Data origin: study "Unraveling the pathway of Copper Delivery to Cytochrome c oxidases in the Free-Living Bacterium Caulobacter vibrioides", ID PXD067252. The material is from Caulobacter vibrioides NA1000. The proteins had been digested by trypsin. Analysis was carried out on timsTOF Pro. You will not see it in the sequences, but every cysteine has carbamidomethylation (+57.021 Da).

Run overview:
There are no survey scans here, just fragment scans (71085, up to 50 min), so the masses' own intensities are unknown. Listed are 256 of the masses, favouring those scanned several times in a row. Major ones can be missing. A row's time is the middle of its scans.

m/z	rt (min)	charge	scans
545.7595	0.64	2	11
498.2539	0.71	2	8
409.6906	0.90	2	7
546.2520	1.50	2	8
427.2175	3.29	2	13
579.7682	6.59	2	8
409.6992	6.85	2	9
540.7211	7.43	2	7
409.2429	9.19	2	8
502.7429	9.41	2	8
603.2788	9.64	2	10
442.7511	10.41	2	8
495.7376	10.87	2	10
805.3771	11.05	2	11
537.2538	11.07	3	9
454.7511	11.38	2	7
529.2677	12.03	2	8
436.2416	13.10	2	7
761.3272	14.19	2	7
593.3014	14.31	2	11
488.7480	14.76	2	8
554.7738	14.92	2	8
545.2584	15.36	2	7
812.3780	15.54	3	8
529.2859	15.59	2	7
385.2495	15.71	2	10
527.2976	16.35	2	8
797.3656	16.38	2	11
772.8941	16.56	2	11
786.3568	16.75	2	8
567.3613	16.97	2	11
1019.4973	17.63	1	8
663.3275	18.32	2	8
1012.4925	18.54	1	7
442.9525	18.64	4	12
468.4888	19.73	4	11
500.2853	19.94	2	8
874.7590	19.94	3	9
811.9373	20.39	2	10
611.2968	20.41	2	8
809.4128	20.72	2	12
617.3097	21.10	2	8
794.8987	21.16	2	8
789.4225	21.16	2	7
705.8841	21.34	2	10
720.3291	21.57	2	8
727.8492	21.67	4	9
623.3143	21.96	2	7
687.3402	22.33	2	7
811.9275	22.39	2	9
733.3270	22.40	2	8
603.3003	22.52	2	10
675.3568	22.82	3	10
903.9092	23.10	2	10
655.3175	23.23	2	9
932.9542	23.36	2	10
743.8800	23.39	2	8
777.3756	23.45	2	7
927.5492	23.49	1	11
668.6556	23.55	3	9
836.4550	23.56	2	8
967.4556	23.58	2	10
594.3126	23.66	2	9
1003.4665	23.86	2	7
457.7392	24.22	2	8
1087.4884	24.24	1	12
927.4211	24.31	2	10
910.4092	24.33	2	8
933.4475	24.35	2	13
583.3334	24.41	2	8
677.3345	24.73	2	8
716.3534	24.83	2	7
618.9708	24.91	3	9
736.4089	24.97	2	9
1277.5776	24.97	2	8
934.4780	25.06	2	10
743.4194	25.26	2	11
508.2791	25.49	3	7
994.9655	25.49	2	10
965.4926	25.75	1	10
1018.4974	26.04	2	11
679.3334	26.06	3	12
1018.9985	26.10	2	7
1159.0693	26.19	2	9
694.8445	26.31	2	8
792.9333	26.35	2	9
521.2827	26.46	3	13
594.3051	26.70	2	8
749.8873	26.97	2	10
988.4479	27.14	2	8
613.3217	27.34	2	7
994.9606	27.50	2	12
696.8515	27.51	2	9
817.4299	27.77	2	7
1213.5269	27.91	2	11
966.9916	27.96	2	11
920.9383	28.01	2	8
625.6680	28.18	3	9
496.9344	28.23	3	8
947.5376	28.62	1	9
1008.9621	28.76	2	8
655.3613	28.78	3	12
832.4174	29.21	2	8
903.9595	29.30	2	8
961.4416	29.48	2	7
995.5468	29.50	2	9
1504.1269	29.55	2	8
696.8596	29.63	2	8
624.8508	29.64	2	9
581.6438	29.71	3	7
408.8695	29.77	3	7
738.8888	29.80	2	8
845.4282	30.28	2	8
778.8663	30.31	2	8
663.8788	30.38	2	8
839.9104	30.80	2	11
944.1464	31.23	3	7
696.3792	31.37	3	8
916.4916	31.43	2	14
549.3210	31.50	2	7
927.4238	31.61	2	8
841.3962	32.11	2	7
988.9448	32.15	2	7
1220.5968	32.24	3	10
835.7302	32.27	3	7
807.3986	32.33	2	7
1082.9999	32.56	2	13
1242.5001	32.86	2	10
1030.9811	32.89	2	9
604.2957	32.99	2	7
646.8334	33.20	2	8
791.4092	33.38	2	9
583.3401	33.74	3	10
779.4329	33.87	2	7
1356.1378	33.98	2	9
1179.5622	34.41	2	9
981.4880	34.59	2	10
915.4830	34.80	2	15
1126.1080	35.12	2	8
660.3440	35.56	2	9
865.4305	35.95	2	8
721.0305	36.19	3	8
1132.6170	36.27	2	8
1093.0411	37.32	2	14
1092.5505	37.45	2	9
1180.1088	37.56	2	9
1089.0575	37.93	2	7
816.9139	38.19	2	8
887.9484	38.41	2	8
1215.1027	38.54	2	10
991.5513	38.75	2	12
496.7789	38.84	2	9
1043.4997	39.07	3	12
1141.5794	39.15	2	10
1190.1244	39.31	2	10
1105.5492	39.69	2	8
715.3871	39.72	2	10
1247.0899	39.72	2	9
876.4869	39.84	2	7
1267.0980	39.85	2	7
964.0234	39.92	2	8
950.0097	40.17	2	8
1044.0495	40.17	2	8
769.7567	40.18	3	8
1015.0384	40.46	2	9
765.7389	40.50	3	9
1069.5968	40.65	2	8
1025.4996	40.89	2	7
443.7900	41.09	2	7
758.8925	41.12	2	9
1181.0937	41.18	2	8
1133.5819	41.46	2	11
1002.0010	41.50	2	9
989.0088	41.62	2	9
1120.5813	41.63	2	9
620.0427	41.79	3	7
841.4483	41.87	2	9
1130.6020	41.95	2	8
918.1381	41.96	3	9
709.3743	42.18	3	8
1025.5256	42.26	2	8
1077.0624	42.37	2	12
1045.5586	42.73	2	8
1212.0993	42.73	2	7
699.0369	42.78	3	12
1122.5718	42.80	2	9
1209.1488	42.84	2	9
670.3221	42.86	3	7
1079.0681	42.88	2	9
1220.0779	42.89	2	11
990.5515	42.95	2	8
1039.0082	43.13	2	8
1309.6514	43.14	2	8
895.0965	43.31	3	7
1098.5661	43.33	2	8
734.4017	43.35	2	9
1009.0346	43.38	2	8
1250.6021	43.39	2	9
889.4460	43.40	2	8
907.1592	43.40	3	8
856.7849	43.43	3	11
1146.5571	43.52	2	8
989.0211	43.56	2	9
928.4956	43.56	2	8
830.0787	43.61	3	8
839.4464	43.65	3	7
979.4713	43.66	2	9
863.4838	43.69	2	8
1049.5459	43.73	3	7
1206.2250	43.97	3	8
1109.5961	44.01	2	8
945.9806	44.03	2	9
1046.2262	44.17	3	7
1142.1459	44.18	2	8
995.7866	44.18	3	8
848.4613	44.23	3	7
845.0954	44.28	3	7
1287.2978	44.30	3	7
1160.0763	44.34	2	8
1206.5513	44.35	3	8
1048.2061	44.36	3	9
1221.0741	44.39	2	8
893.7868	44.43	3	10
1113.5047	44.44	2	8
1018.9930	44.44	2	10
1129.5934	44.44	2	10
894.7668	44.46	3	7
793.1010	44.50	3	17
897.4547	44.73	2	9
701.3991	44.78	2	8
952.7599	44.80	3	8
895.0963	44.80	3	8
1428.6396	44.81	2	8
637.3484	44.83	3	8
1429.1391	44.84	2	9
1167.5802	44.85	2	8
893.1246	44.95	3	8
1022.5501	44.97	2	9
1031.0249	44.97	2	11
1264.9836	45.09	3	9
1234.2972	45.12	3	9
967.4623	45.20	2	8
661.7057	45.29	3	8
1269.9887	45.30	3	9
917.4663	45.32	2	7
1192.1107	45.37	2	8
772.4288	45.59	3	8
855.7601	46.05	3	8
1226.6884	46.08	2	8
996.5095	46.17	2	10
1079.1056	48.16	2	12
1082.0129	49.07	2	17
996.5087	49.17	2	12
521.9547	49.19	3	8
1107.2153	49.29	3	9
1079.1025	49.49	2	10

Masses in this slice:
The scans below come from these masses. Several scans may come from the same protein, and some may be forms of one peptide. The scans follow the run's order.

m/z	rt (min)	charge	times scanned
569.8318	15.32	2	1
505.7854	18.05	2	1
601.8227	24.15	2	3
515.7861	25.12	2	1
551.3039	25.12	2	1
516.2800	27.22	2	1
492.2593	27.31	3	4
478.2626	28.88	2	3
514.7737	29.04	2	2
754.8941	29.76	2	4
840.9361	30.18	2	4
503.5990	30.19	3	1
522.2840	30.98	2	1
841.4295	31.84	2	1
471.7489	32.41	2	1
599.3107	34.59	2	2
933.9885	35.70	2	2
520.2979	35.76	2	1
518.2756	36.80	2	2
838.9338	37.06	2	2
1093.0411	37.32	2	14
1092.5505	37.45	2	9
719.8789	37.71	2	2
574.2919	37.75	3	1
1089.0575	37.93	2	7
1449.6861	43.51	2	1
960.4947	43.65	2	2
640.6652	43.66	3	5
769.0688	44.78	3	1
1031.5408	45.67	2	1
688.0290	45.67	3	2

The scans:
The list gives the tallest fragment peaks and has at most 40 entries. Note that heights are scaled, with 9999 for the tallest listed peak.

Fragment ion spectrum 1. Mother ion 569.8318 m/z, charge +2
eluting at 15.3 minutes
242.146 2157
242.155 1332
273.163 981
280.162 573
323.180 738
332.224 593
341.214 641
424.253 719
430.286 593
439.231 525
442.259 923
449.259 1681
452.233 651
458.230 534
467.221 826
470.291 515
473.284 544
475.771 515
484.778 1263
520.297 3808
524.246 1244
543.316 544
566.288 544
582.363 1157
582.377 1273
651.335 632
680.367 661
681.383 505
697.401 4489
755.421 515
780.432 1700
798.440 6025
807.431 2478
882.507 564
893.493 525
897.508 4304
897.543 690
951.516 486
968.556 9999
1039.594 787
Explained peaks:
242.146 → b3
323.180 → HGK internal
332.224 → y3
341.214 → b4
424.253 → b5-H2O
442.259 → b5
449.259 → y8++
467.221 → TDLH internal
475.771 → y9-H2O++
484.778 → y9++
520.297 → y10++
582.377 → y5
680.367 → y6-NH3
697.401 → y6
780.432 → y7-H2O
798.440 → y7
807.431 → b8
897.508 → y8
951.516 → y9-NH3
968.556 → y9
1039.594 → y10
What it could be:
1. VAAVTDLHGKK - near certain
From: TonB-dependent receptor (CCNA_00028, A0A0H3C5S7)

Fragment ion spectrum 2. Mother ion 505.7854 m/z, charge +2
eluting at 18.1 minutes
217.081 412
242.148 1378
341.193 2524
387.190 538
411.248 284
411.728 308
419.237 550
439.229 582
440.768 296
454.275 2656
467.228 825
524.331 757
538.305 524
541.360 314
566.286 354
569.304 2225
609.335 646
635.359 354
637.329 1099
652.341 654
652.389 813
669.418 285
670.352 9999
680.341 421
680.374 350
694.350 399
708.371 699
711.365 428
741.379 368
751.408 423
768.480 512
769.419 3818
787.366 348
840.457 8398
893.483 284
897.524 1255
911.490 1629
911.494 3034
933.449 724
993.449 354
Relative to scan 1, the neutral mass is about 128.09 Da lighter. Shared peaks include scan 1's b3. Shifted by that mass: that scan's y5 to 454.275 (y4 here), y6 to 569.304 (y5 here), y7 to 670.352 (y6 here), y8 to 769.419 (y7 here), y9 to 840.457 (y8 here).
Explained peaks:
217.081 → TD internal
242.148 → b3
341.193 → y3
387.190 → AVTD internal
411.728 → y8-H2O++
454.275 → y4
467.228 → TDLH internal
569.304 → y5
652.341 → y6-H2O
670.352 → y6
751.408 → y7-H2O
769.419 → y7
840.457 → y8
893.483 → y9-H2O
911.494 → y9
What it could be:
1. VAAVTDLHGK - near certain
From: TonB-dependent receptor (CCNA_00028, A0A0H3C5S7)

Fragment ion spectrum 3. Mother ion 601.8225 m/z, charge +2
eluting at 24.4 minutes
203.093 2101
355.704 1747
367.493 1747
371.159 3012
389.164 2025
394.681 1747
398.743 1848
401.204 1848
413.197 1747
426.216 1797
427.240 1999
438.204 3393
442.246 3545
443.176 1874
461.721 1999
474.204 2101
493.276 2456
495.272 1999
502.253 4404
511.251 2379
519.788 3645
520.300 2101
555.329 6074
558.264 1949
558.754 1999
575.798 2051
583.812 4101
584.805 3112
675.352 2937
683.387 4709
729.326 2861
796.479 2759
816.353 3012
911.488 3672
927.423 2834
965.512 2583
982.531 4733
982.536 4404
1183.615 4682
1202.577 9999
Explained peaks:
389.164 → y4-H2O
398.743 → b7++
401.204 → IDAT internal
442.246 → b4
502.253 → y5-H2O
555.329 → b5
683.387 → b6
796.479 → b7
911.488 → b8
965.512 → b9-NH3
982.531 → b9
What it could be:
1. KNAQIQIDATT - near certain
From: TonB-dependent receptor (CCNA_00028, A0A0H3C5S7)

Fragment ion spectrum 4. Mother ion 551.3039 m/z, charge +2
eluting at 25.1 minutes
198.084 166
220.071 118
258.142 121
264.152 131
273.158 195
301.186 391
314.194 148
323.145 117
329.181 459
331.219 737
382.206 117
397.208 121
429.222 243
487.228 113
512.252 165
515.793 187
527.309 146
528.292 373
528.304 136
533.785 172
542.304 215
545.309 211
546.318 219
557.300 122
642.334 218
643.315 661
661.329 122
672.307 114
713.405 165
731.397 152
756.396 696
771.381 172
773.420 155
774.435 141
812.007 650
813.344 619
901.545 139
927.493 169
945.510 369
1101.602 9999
Explained peaks:
198.084 → b3-H2O
258.142 → SGI internal
301.186 → a4
314.194 → y2-NH3
329.181 → b4
331.219 → y2
429.222 → y3-NH3
515.793 → y9++
527.309 → y4-H2O
528.292 → y4-NH3
542.304 → precursor-H2O++
545.309 → y4
557.300 → b6
642.334 → y5-H2O
643.315 → y5-NH3
756.396 → y6-NH3
771.381 → b8
773.420 → y6
927.493 → b9
1101.602 → precursor
What it could be:
1. ASGILDVDRR - near certain
From: TonB-dependent receptor (CCNA_00028, A0A0H3C5S7)

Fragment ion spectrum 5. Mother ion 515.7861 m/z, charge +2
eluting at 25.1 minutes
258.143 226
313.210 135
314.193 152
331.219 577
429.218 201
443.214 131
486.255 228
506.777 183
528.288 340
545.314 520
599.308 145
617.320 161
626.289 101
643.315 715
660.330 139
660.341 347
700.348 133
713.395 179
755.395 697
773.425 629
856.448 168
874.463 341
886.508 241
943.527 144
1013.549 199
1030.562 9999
Relative to scan 4, the neutral mass is about 71.04 Da lighter. Shared peaks include scan 4's y2, y4 and y6. Shifted by that mass: that scan's b4 to 258.143 (b3 here), b6 to 486.255 (b5 here), b8 to 700.348 (b7 here), b9 to 856.448 (b8 here).
Explained peaks:
258.143 → b3
313.210 → y2-H2O
314.193 → y2-NH3
331.219 → y2
429.218 → y3-NH3
443.214 → LDVD internal
486.255 → b5
506.777 → precursor-H2O++
528.288 → y4-NH3
545.314 → y4
643.315 → y5-NH3
660.341 → y5
700.348 → b7
773.425 → y6
856.448 → b8
886.508 → y7
943.527 → y8
1030.562 → precursor
What it could be:
1. SGILDVDRR - near certain
From: TonB-dependent receptor (CCNA_00028, A0A0H3C5S7)

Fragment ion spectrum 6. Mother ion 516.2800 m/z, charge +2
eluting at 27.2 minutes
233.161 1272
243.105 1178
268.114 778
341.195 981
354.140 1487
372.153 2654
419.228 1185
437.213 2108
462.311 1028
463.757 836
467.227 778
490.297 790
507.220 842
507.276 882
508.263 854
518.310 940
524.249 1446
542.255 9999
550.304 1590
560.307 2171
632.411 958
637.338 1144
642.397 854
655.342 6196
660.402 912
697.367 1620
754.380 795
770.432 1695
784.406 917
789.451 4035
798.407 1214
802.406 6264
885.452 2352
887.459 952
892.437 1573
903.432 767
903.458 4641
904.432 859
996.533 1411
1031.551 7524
Explained peaks:
243.105 → y2
354.140 → y3-H2O
372.153 → y3
419.228 → TFLG internal
437.213 → GLEH internal
463.757 → b8++
467.227 → y4-H2O
490.297 → b4
507.276 → precursor-H2O++
524.249 → y5-H2O
542.255 → y5
632.411 → a6
637.338 → y6-H2O
642.397 → b6-H2O
655.342 → y6
660.402 → b6
784.406 → y7-H2O
789.451 → b7
802.406 → y7
885.452 → y8-H2O
903.458 → y8
1031.551 → precursor
What it could be:
1. KTFLGLEHS - near certain
From: TonB-dependent receptor (CCNA_00028, A0A0H3C5S7)

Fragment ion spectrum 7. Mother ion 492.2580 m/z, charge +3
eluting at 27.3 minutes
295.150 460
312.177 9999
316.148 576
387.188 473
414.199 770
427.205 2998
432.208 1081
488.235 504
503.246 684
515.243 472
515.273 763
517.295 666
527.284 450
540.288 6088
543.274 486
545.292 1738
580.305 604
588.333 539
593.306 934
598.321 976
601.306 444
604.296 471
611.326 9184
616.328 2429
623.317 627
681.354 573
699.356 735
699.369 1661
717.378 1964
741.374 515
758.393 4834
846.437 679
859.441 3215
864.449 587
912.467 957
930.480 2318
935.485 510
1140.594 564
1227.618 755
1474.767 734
Explained peaks:
295.150 → y2-NH3
312.177 → y2
316.148 → SDI internal
387.188 → SDIA internal
414.199 → b4-H2O
427.205 → y3
432.208 → b4
517.295 → a5
527.284 → b5-H2O
540.288 → y4
545.292 → b5
588.333 → a6
598.321 → b6-H2O
611.326 → y5
616.328 → b6
623.317 → y11++
699.369 → b7-H2O
717.378 → b7
741.374 → y6-NH3
758.393 → y6
846.437 → b8-H2O
859.441 → y7
864.449 → b8
912.467 → y8-H2O
930.480 → y8
935.485 → b9
1227.618 → y11-H2O
1474.767 → precursor
What it could be:
1. TKSDIATFAIDHR - near certain
From: TonB-dependent receptor (CCNA_00028, A0A0H3C5S7)

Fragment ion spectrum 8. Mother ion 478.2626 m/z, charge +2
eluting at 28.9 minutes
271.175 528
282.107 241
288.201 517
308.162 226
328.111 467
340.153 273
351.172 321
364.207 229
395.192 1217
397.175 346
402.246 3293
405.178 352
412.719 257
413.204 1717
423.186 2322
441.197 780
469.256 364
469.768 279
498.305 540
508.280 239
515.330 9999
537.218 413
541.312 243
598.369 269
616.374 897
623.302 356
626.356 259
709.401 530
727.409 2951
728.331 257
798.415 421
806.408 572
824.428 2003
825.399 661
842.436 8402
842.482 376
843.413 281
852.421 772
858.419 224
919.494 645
Explained peaks:
271.175 → y2-NH3
288.201 → y2
328.111 → DE[-18.0106]T internal
340.153 → b3
364.207 → y6++
402.246 → y3
412.719 → y7-H2O++
413.204 → y7-NH3++
423.186 → b4-H2O
441.197 → b4
469.256 → precursor-H2O++
498.305 → y4-NH3
515.330 → y4
598.369 → y5-H2O
616.374 → y5
709.401 → y6-H2O
727.409 → y6
824.428 → y7-H2O
842.436 → y7
What it could be:
1. IDE[-18.0106]TLNLR - likely
2. IDET[-18.0106]LNLR - long shot
From: TonB-dependent receptor (CCNA_00028, A0A0H3C5S7)

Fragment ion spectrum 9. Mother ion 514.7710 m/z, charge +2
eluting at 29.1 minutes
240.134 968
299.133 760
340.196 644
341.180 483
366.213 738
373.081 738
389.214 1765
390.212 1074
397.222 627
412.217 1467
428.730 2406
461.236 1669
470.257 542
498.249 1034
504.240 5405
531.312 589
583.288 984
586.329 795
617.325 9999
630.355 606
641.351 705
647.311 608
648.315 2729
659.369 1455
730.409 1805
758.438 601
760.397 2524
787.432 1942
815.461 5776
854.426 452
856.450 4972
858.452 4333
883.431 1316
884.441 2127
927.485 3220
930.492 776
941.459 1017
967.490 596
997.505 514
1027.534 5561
Explained peaks:
240.134 → S[-18.0106]GI internal
299.133 → b4
389.214 → y3
412.217 → b5
428.730 → y8++
504.240 → y4
617.325 → y5
730.409 → y6
787.432 → y7
854.426 → b9
856.450 → y8
927.485 → y9
What it could be:
1. TAS[-18.0106]GILDVDR - very likely
From: TonB-dependent receptor (CCNA_00028, A0A0H3C5S7)

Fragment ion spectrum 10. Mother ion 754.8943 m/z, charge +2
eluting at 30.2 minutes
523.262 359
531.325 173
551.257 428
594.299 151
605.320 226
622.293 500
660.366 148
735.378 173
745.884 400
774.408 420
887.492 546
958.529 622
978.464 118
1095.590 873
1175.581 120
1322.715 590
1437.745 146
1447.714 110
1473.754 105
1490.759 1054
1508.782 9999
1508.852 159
Explained peaks:
523.262 → a5
531.325 → y5
551.257 → b5
594.299 → a6
605.320 → y11++
622.293 → b6
660.366 → y6
735.378 → b7
745.884 → precursor-H2O++
774.408 → y7
887.492 → y8
958.529 → y9
978.464 → b9
1095.590 → y10
1322.715 → y12
1437.745 → y13
1508.782 → precursor
What it could be:
1. ADLNHALNESVAVR - near certain
From: TonB-dependent receptor (CCNA_00028, A0A0H3C5S7)

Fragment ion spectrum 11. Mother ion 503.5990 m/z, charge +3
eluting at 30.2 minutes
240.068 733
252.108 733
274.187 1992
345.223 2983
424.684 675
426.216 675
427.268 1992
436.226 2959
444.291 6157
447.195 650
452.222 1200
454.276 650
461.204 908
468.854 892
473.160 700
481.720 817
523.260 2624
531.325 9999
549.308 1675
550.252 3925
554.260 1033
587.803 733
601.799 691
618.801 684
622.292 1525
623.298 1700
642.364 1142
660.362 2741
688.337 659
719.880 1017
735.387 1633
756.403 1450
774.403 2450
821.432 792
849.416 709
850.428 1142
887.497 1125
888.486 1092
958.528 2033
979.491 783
The same neutral mass as scan 10, at another charge and at about the same time. The peaks in common include scan 10's b6, b7, y5, y6, y7, y8 and y9.
Explained peaks:
252.108 → NH internal
274.187 → y2
345.223 → y3
427.268 → y4-NH3
436.226 → LNHA internal
444.291 → y4
531.325 → y5
622.292 → b6
642.364 → y6-H2O
660.362 → y6
735.387 → b7
756.403 → y7-H2O
774.403 → y7
849.416 → b8
887.497 → y8
958.528 → y9
What it could be:
1. ADLNHALNESVAVR - near certain
From: TonB-dependent receptor (CCNA_00028, A0A0H3C5S7)

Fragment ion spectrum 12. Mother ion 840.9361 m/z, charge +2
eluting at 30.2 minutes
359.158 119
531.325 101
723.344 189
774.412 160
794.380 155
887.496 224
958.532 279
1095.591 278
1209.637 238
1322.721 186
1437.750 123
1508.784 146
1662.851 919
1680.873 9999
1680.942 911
Against scan 11, this peptide measures about 172.08 Da heavier. Shared peaks include that scan's y5, y7, y8 and y9. Moved by the same mass: scan 11's b6 to 794.380 (b8 here).
Explained peaks:
359.158 → b4
531.325 → y5
723.344 → b7
774.412 → y7
794.380 → b8
887.496 → y8
958.532 → y9
1095.591 → y10
1209.637 → y11
1322.721 → y12
1437.750 → y13
1508.784 → y14
1680.873 → precursor
What it could be:
1. ATADLNHALNESVAVR - near certain
From: TonB-dependent receptor (CCNA_00028, A0A0H3C5S7)

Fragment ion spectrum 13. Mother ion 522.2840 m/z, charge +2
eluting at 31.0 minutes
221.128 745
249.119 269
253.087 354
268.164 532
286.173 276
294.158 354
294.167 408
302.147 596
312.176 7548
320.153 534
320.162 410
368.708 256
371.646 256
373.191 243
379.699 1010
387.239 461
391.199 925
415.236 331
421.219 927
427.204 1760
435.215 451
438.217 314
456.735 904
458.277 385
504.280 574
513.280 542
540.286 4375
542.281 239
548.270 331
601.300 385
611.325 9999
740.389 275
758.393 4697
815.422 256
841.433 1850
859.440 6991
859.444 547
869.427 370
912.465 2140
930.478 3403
Relative to scan 7, this peptide measures about 431.20 Da lighter. Shared peaks include that scan's y2, y3, y4, y5, y6, y7 and y8. Shifted by that mass: that scan's b7 to 286.173 (b3 here), b9 to 504.280 (b5 here).
Explained peaks:
268.164 → b3-H2O
286.173 → b3
294.167 → y2-H2O
312.176 → y2
379.699 → y6++
391.199 → ATFA internal
415.236 → b4-H2O
421.219 → y7-H2O++
427.204 → y3
456.735 → y8-H2O++
504.280 → b5
513.280 → precursor-H2O++
540.286 → y4
611.325 → y5
740.389 → y6-H2O
758.393 → y6
841.433 → y7-H2O
859.440 → y7
912.465 → y8-H2O
930.478 → y8
What it could be:
1. IATFAIDHR - near certain
From: TonB-dependent receptor (CCNA_00028, A0A0H3C5S7)

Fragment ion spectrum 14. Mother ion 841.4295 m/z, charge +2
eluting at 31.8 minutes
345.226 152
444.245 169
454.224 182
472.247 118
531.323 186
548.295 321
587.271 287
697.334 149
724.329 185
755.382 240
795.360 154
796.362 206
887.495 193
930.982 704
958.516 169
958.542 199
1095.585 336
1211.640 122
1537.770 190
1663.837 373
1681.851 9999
Compared with scan 12, the neutral mass is about 0.99 Da heavier. The peaks in common include that scan's y5, y8, y9 and y10. Shifted by that mass: scan 12's b7 to 724.329, b8 to 795.360.
Explained peaks:
345.226 → y3
444.245 → y8++
454.224 → b5-H2O
472.247 → b5
531.323 → y5
548.295 → y10++
587.271 → b6
724.329 → b7
755.382 → y14++
795.360 → b8
887.495 → y8
958.542 → y9
1095.585 → y10
1681.851 → precursor
What it could be:
1. ATADLN[+0.9840]HALNESVAVR - very likely
From: TonB-dependent receptor (CCNA_00028, A0A0H3C5S7)

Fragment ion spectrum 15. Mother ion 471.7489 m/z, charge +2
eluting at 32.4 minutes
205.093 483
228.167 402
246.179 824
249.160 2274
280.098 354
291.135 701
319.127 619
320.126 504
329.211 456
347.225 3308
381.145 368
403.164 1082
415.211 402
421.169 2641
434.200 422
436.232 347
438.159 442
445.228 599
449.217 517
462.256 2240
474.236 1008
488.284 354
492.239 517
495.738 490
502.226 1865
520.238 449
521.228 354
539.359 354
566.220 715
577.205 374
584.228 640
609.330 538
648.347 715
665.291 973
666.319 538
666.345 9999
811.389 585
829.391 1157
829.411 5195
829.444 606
Explained peaks:
246.179 → y2
249.160 → a2
320.126 → GFD internal
347.225 → y3
415.211 → y7++
421.169 → GFDT internal
445.228 → y4-NH3
462.256 → y4
609.330 → y5
648.347 → y6-H2O
666.345 → y6
811.389 → y7-H2O
829.411 → y7
What it could be:
1. LYGFDTVK - near certain
From: TonB-dependent receptor (CCNA_00028, A0A0H3C5S7)

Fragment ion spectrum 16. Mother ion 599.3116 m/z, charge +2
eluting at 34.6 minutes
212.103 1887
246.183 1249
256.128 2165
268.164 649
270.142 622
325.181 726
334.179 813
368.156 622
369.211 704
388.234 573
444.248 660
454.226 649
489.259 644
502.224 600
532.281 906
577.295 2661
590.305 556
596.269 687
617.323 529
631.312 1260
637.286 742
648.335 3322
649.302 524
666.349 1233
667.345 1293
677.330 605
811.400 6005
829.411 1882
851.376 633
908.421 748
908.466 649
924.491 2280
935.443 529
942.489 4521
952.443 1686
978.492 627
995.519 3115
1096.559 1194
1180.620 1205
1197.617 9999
Explained peaks:
246.183 → y2
256.128 → b3-H2O
334.179 → LYG internal
369.211 → b4-H2O
444.248 → y4
454.226 → y8-NH3++
489.259 → y9-H2O++
532.281 → b5-H2O
590.305 → precursor-H2O++
631.312 → y6-NH3
648.335 → y6
811.400 → y7
851.376 → b8-H2O
924.491 → y8
952.443 → b9
978.492 → y9-NH3
995.519 → y9
1096.559 → y10
1197.617 → precursor
What it could be:
1. TTALYGFDT[-18.0106]VK - toss-up
2. TTALYGFD[-18.0106]TVK - long shot
From: TonB-dependent receptor (CCNA_00028, A0A0H3C5S7)

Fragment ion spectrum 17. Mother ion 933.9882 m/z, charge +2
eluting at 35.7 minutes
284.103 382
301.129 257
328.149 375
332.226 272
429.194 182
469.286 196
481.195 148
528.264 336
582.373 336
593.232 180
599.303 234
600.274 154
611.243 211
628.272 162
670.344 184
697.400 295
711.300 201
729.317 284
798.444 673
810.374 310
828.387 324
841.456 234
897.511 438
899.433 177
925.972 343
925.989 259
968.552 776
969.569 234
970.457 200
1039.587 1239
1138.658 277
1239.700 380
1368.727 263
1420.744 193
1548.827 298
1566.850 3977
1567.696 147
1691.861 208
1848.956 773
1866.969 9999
Compared with scan 1, the neutral mass is about 728.31 Da heavier. Shared peaks include scan 1's y3, y5, y6, y7, y8, y9 and y10. Moved by the same mass: scan 1's b3 to 970.457 (b9 here).
Explained peaks:
284.103 → b2-NH3
301.129 → b2
328.149 → PTE internal
332.226 → y3
429.194 → PTET internal
469.286 → y4
528.264 → PTETV internal
582.373 → y5
599.303 → PTETVA internal
600.274 → a5
611.243 → b5-NH3
628.272 → b5
697.400 → y6
711.300 → b6-H2O
729.317 → b6
798.444 → y7
810.374 → b7-H2O
828.387 → b7
897.511 → y8
899.433 → b8
968.552 → y9
970.457 → b9
1039.587 → y10
1138.658 → y11
1239.700 → y12
1368.727 → y13
1548.827 → y15-H2O
1566.850 → y15
1866.969 → precursor
What it could be:
1. WNPTETVAAVTDLHGKK - near certain
From: TonB-dependent receptor (CCNA_00028, A0A0H3C5S7)

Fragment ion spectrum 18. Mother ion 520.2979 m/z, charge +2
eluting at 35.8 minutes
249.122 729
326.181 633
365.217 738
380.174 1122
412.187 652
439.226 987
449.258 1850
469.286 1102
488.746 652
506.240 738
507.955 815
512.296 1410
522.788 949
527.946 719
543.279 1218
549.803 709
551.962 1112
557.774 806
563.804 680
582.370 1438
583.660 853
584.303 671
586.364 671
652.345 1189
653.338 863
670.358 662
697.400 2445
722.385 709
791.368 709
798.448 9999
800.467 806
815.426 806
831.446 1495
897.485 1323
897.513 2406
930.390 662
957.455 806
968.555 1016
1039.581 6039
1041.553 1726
Compared with scan 1, this peptide measures about 99.07 Da lighter. The peaks in common include that scan's y5, y6, y7, y8, y8++ and y9.
Explained peaks:
449.258 → y8++
469.286 → y4
582.370 → y5
697.400 → y6
798.448 → y7
897.513 → y8
968.555 → y9
1039.581 → precursor
What it could be:
1. AAVTDLHGKK - near certain
From: TonB-dependent receptor (CCNA_00028, A0A0H3C5S7)

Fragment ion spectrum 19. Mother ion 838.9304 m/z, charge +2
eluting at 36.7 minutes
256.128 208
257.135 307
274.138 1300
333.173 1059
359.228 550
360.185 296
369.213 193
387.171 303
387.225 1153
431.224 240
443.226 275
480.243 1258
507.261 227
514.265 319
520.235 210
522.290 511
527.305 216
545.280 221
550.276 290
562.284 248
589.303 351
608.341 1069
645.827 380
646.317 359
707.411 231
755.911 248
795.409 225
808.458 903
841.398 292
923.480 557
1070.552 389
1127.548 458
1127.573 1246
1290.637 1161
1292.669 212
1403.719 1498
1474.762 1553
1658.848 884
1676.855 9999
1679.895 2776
Explained peaks:
256.128 → b3-H2O
274.138 → b3
333.173 → y3
359.228 → a4
369.213 → b4-H2O
387.225 → b4
480.243 → y4
589.303 → b6-H2O
608.341 → y5
645.827 → y11++
707.411 → y6
808.458 → y7
923.480 → y8
1070.552 → y9
1127.573 → y10
1290.637 → y11
1403.719 → y12
1474.762 → y13
1676.855 → precursor
What it could be:
1. TTALYGFDTVKFGEK - near certain
From: TonB-dependent receptor (CCNA_00028, A0A0H3C5S7)

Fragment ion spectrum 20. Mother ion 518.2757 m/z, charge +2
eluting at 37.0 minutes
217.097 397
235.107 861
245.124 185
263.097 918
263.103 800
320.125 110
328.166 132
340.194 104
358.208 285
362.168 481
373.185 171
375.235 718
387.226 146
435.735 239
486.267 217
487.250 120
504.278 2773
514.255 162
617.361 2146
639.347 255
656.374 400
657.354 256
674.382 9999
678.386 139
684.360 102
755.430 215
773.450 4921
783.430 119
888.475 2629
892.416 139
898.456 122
Explained peaks:
235.107 → a2
245.124 → y2-NH3
263.103 → b2
358.208 → y3-NH3
362.168 → b3
375.235 → y3
387.226 → y7++
435.735 → y8-H2O++
486.267 → y4-H2O
487.250 → y4-NH3
504.278 → y4
617.361 → y5
656.374 → y6-H2O
657.354 → y6-NH3
674.382 → y6
755.430 → y7-H2O
773.450 → y7
888.475 → y8
What it could be:
1. FDVGLELSR - near certain
From: TonB-dependent receptor (CCNA_00028, A0A0H3C5S7)

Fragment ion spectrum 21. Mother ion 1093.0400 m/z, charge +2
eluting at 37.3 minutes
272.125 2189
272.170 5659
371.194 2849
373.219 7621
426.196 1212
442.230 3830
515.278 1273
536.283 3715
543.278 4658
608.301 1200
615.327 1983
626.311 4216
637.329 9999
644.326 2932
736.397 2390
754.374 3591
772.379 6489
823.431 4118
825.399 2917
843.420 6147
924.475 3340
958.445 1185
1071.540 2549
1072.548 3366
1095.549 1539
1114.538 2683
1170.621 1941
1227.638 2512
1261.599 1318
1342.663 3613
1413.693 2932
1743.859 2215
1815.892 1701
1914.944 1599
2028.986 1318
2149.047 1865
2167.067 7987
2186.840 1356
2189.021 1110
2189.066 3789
Explained peaks:
272.125 → b3
272.170 → y2
371.194 → b4
373.219 → y3
442.230 → b5
515.278 → a6
536.283 → y4
543.278 → b6
626.311 → b7-H2O
637.329 → y5
644.326 → b7
736.397 → y6
754.374 → b8-H2O
772.379 → b8
823.431 → y7
825.399 → b9-H2O
843.420 → b9
924.475 → y8
958.445 → b10
1071.540 → y9
1072.548 → y9 iso1
1114.538 → b12
1170.621 → y10
1227.638 → y11
1261.599 → b13
1342.663 → y12
1413.693 → y13
1743.859 → y16
2028.986 → y19
What it could be:
1. GVDVATTQAN[+0.9840]GVFTSVTYTPR - near certain
From: TonB-dependent receptor (CCNA_00028, A0A0H3C5S7)

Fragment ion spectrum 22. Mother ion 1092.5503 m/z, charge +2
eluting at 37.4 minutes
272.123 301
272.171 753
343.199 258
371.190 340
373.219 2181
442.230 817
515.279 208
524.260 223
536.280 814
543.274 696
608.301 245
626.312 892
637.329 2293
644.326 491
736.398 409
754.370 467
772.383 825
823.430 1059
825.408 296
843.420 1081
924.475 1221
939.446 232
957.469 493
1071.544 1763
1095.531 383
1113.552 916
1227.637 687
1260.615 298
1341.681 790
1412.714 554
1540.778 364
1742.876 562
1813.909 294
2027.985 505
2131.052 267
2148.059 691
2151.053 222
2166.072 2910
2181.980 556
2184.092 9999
Relative to scan 21, the neutral mass is about 0.98 Da lighter. Recurring here: that scan's y3, y4, y5, y6, y7, y8, y9 and y11. Moved by the same mass: scan 21's b10 to 957.469, b12 to 1113.552, b13 to 1260.615, y12 to 1341.681, y13 to 1412.714.
Explained peaks:
272.123 → b3
272.171 → y2
343.199 → a4
371.190 → b4
373.219 → y3
442.230 → b5
515.279 → a6
536.280 → y4
543.274 → b6
626.312 → b7-H2O
637.329 → y5
644.326 → b7
736.398 → y6
754.370 → b8-H2O
772.383 → b8
823.430 → y7
825.408 → b9-H2O
843.420 → b9
924.475 → y8
939.446 → b10-H2O
957.469 → b10
1071.544 → y9
1095.531 → b12-H2O
1113.552 → b12
1227.637 → y11
1260.615 → b13
1341.681 → y12
1412.714 → y13
1540.778 → y14
1742.876 → y16
1813.909 → y17
2027.985 → y19
2184.092 → precursor
What it could be:
1. GVDVATTQANGVFTSVTYTPR - near certain
From: TonB-dependent receptor (CCNA_00028, A0A0H3C5S7)

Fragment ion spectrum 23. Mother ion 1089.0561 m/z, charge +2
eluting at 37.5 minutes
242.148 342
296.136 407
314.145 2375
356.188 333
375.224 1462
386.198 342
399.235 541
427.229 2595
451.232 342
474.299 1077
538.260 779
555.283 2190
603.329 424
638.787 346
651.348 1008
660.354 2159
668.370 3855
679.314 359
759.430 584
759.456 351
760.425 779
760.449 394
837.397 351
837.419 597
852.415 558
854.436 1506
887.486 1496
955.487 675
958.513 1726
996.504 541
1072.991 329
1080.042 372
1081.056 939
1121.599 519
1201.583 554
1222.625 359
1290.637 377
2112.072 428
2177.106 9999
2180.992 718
Explained peaks:
242.148 → QI internal
296.136 → b3-H2O
314.145 → b3
375.224 → y3
399.235 → a4
427.229 → b4
474.299 → y4
538.260 → b5-NH3
555.283 → b5
603.329 → y5
651.348 → b6-NH3
660.354 → y6
668.370 → b6
759.430 → y7
837.419 → b8-NH3
854.436 → b8
887.486 → y8
955.487 → b9
958.513 → y9
996.504 → y18++
1080.042 → precursor-H2O++
1121.599 → y10
1201.583 → b11-H2O
1222.625 → y11
1290.637 → b12
2177.106 → precursor
What it could be:
1. NAQIQIDATTYAQVGEVEVK - near certain
From: TonB-dependent receptor (CCNA_00028, A0A0H3C5S7)

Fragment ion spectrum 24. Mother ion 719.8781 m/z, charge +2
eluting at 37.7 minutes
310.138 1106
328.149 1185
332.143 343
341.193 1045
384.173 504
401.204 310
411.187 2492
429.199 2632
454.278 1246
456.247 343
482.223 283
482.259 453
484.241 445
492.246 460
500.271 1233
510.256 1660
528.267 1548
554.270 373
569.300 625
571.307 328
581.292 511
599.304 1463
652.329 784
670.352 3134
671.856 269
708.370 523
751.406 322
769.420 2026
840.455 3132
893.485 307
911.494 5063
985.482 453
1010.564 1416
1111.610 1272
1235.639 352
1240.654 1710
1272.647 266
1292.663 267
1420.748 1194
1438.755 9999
Compared with scan 2, this peptide measures about 428.19 Da heavier. Shared peaks include scan 2's y3, y4, y5, y8 and y9.
Explained peaks:
310.138 → b3-H2O
328.149 → b3
332.143 → TET internal
341.193 → y3
401.204 → a4
411.187 → b4-H2O
429.199 → b4
454.278 → y4
456.247 → y9++
500.271 → a5
510.256 → b5-H2O
528.267 → b5
569.300 → y5
571.307 → a6
581.292 → b6-H2O
599.304 → b6
652.329 → b7-H2O
751.406 → b8-H2O
769.420 → b8
840.455 → y8
893.485 → y9-H2O
911.494 → y9
985.482 → b10
1010.564 → y10
1111.610 → y11
1235.639 → b12
1240.654 → y12
1292.663 → b13
1438.755 → precursor
What it could be:
1. PTETVAAVTDLHGK - near certain
From: TonB-dependent receptor (CCNA_00028, A0A0H3C5S7)

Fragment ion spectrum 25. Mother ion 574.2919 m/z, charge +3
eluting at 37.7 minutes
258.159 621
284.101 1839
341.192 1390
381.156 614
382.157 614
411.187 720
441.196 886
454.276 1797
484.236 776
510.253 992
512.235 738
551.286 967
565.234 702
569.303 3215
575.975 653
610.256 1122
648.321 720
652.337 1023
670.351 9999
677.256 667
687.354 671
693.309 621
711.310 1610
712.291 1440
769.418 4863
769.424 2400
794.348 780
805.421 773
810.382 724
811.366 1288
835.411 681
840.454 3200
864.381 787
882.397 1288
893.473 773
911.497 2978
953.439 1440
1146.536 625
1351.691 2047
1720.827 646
Explained peaks:
284.101 → b2-NH3
341.192 → y3
381.156 → b3-NH3
411.187 → PT[-18.0106]ET internal
454.276 → y4
510.253 → PT[-18.0106]ETV internal
569.303 → y5
610.256 → b5
652.337 → y6-H2O
670.351 → y6
711.310 → b6
769.418 → y7
810.382 → b7
840.454 → y8
864.381 → b8-NH3
893.473 → y9-H2O
911.497 → y9
What it could be:
1. WNPT[-18.0106]ETVAAVTDLHGK - long shot
2. WNPTET[-18.0106]VAAVTDLHGK - long shot
3. WNPTE[-18.0106]TVAAVTDLHGK - long shot
From: TonB-dependent receptor (CCNA_00028, A0A0H3C5S7)

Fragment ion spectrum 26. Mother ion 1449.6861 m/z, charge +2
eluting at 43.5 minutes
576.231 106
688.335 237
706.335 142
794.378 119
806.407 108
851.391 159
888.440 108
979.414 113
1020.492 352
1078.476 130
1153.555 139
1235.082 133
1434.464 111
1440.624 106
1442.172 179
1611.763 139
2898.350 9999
Explained peaks:
576.231 → b5-NH3
688.335 → b6-H2O
706.335 → b6
794.378 → y5
851.391 → y6
888.440 → b8-H2O
1020.492 → b9
1153.555 → y21++
1235.082 → y22++
2898.350 → precursor
What it could be:
1. SLNDYIVTNPGDGGAAQFVQGQWWM[+15.9949]K - toss-up
From: TonB-dependent receptor (CCNA_00028, A0A0H3C5S7), if the peptide is right

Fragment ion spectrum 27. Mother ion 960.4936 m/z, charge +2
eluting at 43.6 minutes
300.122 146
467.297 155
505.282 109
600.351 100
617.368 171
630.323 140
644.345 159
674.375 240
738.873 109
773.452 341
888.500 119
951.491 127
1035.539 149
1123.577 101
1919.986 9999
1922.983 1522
Relative to scan 20, this peptide measures about 884.44 Da heavier. Recurring here: that scan's y5, y6 and y7.
Explained peaks:
617.368 → y5
630.323 → y11++
674.375 → y6
773.452 → y7
951.491 → precursor-H2O++
1035.539 → y9
1919.986 → precursor
What it could be:
1. TFLGLEHSFDVGLELSR - very likely
From: TonB-dependent receptor (CCNA_00028, A0A0H3C5S7)

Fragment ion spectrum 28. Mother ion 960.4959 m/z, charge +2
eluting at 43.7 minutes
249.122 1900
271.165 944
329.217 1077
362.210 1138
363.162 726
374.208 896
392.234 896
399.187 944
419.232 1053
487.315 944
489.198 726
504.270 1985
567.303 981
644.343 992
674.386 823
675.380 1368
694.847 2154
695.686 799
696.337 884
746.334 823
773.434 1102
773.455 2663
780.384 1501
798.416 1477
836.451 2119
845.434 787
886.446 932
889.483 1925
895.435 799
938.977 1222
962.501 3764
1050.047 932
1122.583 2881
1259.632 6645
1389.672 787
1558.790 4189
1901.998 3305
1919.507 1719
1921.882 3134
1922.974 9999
Explained peaks:
249.122 → b2
362.210 → b3
419.232 → b4
674.386 → y6
694.847 → y12++
773.455 → y7
798.416 → b7
836.451 → y15++
1122.583 → y10
1259.632 → y11
1558.790 → y14
What it could be:
1. TFLGLEHSFDVGLELSR - near certain
From: TonB-dependent receptor (CCNA_00028, A0A0H3C5S7)

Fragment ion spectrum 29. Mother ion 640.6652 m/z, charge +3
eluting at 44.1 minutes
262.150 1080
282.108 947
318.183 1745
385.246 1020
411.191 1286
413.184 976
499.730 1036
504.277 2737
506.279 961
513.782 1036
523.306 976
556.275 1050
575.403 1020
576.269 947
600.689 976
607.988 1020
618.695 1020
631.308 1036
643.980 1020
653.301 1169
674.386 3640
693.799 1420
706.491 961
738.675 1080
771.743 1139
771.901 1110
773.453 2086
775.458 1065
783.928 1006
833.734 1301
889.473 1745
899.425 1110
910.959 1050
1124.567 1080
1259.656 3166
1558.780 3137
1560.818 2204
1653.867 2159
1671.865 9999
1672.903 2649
The same neutral mass as scan 28, in a different charge state and at about the same time. Recurring here: that scan's y6, y7, y11 and y14.
Explained peaks:
262.150 → y2
318.183 → FLG internal
504.277 → y4
674.386 → y6
773.453 → y7
1259.656 → y11
1558.780 → y14
1653.867 → y15-H2O
1671.865 → y15
What it could be:
1. TFLGLEHSFDVGLELSR - very likely
From: TonB-dependent receptor (CCNA_00028, A0A0H3C5S7)

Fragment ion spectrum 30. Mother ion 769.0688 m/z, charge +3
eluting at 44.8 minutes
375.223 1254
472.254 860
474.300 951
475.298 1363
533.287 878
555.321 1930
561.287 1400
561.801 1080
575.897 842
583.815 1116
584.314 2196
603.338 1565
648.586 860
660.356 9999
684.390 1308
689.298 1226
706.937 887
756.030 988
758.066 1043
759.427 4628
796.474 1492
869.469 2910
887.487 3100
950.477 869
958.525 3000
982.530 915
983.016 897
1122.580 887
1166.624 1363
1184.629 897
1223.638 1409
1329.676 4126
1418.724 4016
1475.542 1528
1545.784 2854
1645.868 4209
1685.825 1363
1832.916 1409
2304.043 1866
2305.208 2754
Relative to scan 23, the neutral mass is about 128.09 Da heavier. The peaks in common include scan 23's y3, y4, y5, y6, y7, y8 and y9. Moved by the same mass: scan 23's b4 to 555.321 (b5 here), b6 to 796.474 (b7 here), b8 to 982.530 (b9 here), b12 to 1418.724 (b13 here).
Explained peaks:
375.223 → y3
474.300 → y4
533.287 → b10-H2O++
555.321 → b5
561.287 → y10++
583.815 → b11-H2O++
584.314 → b11-NH3++
603.338 → y5
660.356 → y6
759.427 → y7
796.474 → b7
869.469 → y8-H2O
887.487 → y8
958.525 → y9
982.530 → b9
1166.624 → b11-H2O
1184.629 → b11
1329.676 → b12-H2O
1418.724 → b13
1645.868 → b15
1685.825 → b16-NH3
2305.208 → precursor
What it could be:
1. KNAQIQIDATTYAQVGEVEVK - near certain
From: TonB-dependent receptor (CCNA_00028, A0A0H3C5S7)

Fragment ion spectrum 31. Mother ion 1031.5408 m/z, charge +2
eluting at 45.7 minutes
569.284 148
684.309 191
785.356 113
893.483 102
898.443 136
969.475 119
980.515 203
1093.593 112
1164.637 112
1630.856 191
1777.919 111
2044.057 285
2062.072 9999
Explained peaks:
569.284 → b5
684.309 → b6
785.356 → b7
893.483 → y8
898.443 → b8
969.475 → b9
980.515 → y9
1093.593 → y10
1164.637 → y11
1630.856 → y15
1777.919 → y16
2062.072 → precursor
What it could be:
1. ANVFHDTLALSAALFQTSR - very likely
From: TonB-dependent receptor (CCNA_00028, A0A0H3C5S7)

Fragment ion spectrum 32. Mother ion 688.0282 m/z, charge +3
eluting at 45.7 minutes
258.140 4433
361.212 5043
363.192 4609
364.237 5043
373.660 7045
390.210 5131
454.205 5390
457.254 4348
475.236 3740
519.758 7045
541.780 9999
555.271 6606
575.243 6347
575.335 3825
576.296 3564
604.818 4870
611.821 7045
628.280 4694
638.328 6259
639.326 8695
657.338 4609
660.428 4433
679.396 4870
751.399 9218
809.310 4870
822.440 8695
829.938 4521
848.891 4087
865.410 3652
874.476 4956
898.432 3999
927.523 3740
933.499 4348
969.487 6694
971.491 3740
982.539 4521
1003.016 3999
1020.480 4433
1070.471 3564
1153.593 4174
Explained peaks:
363.192 → y3
541.780 → b10++
576.296 → b11-H2O++
611.821 → b12-H2O++
638.328 → y5
751.399 → y6
822.440 → y7
898.432 → b8
969.487 → b9
What it could be:
1. ANVFHDTLALSAALFQTSR - very likely
From: TonB-dependent receptor (CCNA_00028, A0A0H3C5S7)

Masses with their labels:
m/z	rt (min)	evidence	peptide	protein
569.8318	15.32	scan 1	VAAVTDLHGKK	TonB-dependent receptor (A0A0H3C5S7)
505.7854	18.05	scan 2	VAAVTDLHGK	TonB-dependent receptor (A0A0H3C5S7)
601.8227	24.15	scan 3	KNAQIQIDATT	TonB-dependent receptor (A0A0H3C5S7)
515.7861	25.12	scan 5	SGILDVDRR	TonB-dependent receptor (A0A0H3C5S7)
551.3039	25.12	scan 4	ASGILDVDRR	TonB-dependent receptor (A0A0H3C5S7)
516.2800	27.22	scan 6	KTFLGLEHS	TonB-dependent receptor (A0A0H3C5S7)
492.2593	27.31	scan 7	TKSDIATFAIDHR	TonB-dependent receptor (A0A0H3C5S7)
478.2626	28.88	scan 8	IDE[-18.0106]TLNLR (site uncertain)	TonB-dependent receptor (A0A0H3C5S7)
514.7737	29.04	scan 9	TAS[-18.0106]GILDVDR	TonB-dependent receptor (A0A0H3C5S7)
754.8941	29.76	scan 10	ADLNHALNESVAVR	TonB-dependent receptor (A0A0H3C5S7)
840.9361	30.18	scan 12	ATADLNHALNESVAVR	TonB-dependent receptor (A0A0H3C5S7)
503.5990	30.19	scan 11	ADLNHALNESVAVR	TonB-dependent receptor (A0A0H3C5S7)
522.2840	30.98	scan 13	IATFAIDHR	TonB-dependent receptor (A0A0H3C5S7)
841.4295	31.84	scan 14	ATADLN[+0.9840]HALNESVAVR	TonB-dependent receptor (A0A0H3C5S7)
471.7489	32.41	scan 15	LYGFDTVK	TonB-dependent receptor (A0A0H3C5S7)
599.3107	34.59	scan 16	TTALYGFDT[-18.0106]VK (site uncertain)	TonB-dependent receptor (A0A0H3C5S7)
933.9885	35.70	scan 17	WNPTETVAAVTDLHGKK	TonB-dependent receptor (A0A0H3C5S7)
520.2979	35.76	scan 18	AAVTDLHGKK	TonB-dependent receptor (A0A0H3C5S7)
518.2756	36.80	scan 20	FDVGLELSR	TonB-dependent receptor (A0A0H3C5S7)
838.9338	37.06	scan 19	TTALYGFDTVKFGEK	TonB-dependent receptor (A0A0H3C5S7)
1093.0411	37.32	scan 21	GVDVATTQAN[+0.9840]GVFTSVTYTPR	TonB-dependent receptor (A0A0H3C5S7)
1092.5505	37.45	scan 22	GVDVATTQANGVFTSVTYTPR	TonB-dependent receptor (A0A0H3C5S7)
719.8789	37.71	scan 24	PTETVAAVTDLHGK	TonB-dependent receptor (A0A0H3C5S7)
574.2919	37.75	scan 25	WNPT[-18.0106]ETVAAVTDLHGK (site uncertain)	TonB-dependent receptor (A0A0H3C5S7)
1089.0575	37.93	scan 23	NAQIQIDATTYAQVGEVEVK	TonB-dependent receptor (A0A0H3C5S7)
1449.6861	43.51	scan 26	SLNDYIVTNPGDGGAAQFVQGQWWM[+15.9949]K (uncertain)	TonB-dependent receptor (A0A0H3C5S7), if the peptide is right
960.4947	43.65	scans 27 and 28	TFLGLEHSFDVGLELSR	TonB-dependent receptor (A0A0H3C5S7)
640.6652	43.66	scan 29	TFLGLEHSFDVGLELSR	TonB-dependent receptor (A0A0H3C5S7)
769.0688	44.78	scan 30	KNAQIQIDATTYAQVGEVEVK	TonB-dependent receptor (A0A0H3C5S7)
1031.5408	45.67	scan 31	ANVFHDTLALSAALFQTSR	TonB-dependent receptor (A0A0H3C5S7)
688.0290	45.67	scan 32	ANVFHDTLALSAALFQTSR	TonB-dependent receptor (A0A0H3C5S7)

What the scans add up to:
- Scans 1, 2, 3, 4, 5, 6, 7, 8, 9, 10, 11, 12, 13, 14, 15, 16, 17, 18, 19, 20, 21, 22, 23, 24, 25, 27, 28, 29, 30, 31 and 32: 25 peptides of TonB-dependent receptor (CCNA_00028, A0A0H3C5S7). These scans cover residues 204-219, 284-294, 307-327, 367-400, 465-479, 495-515 and 586-625 of its 773 residues. Scan 26 may belong here too.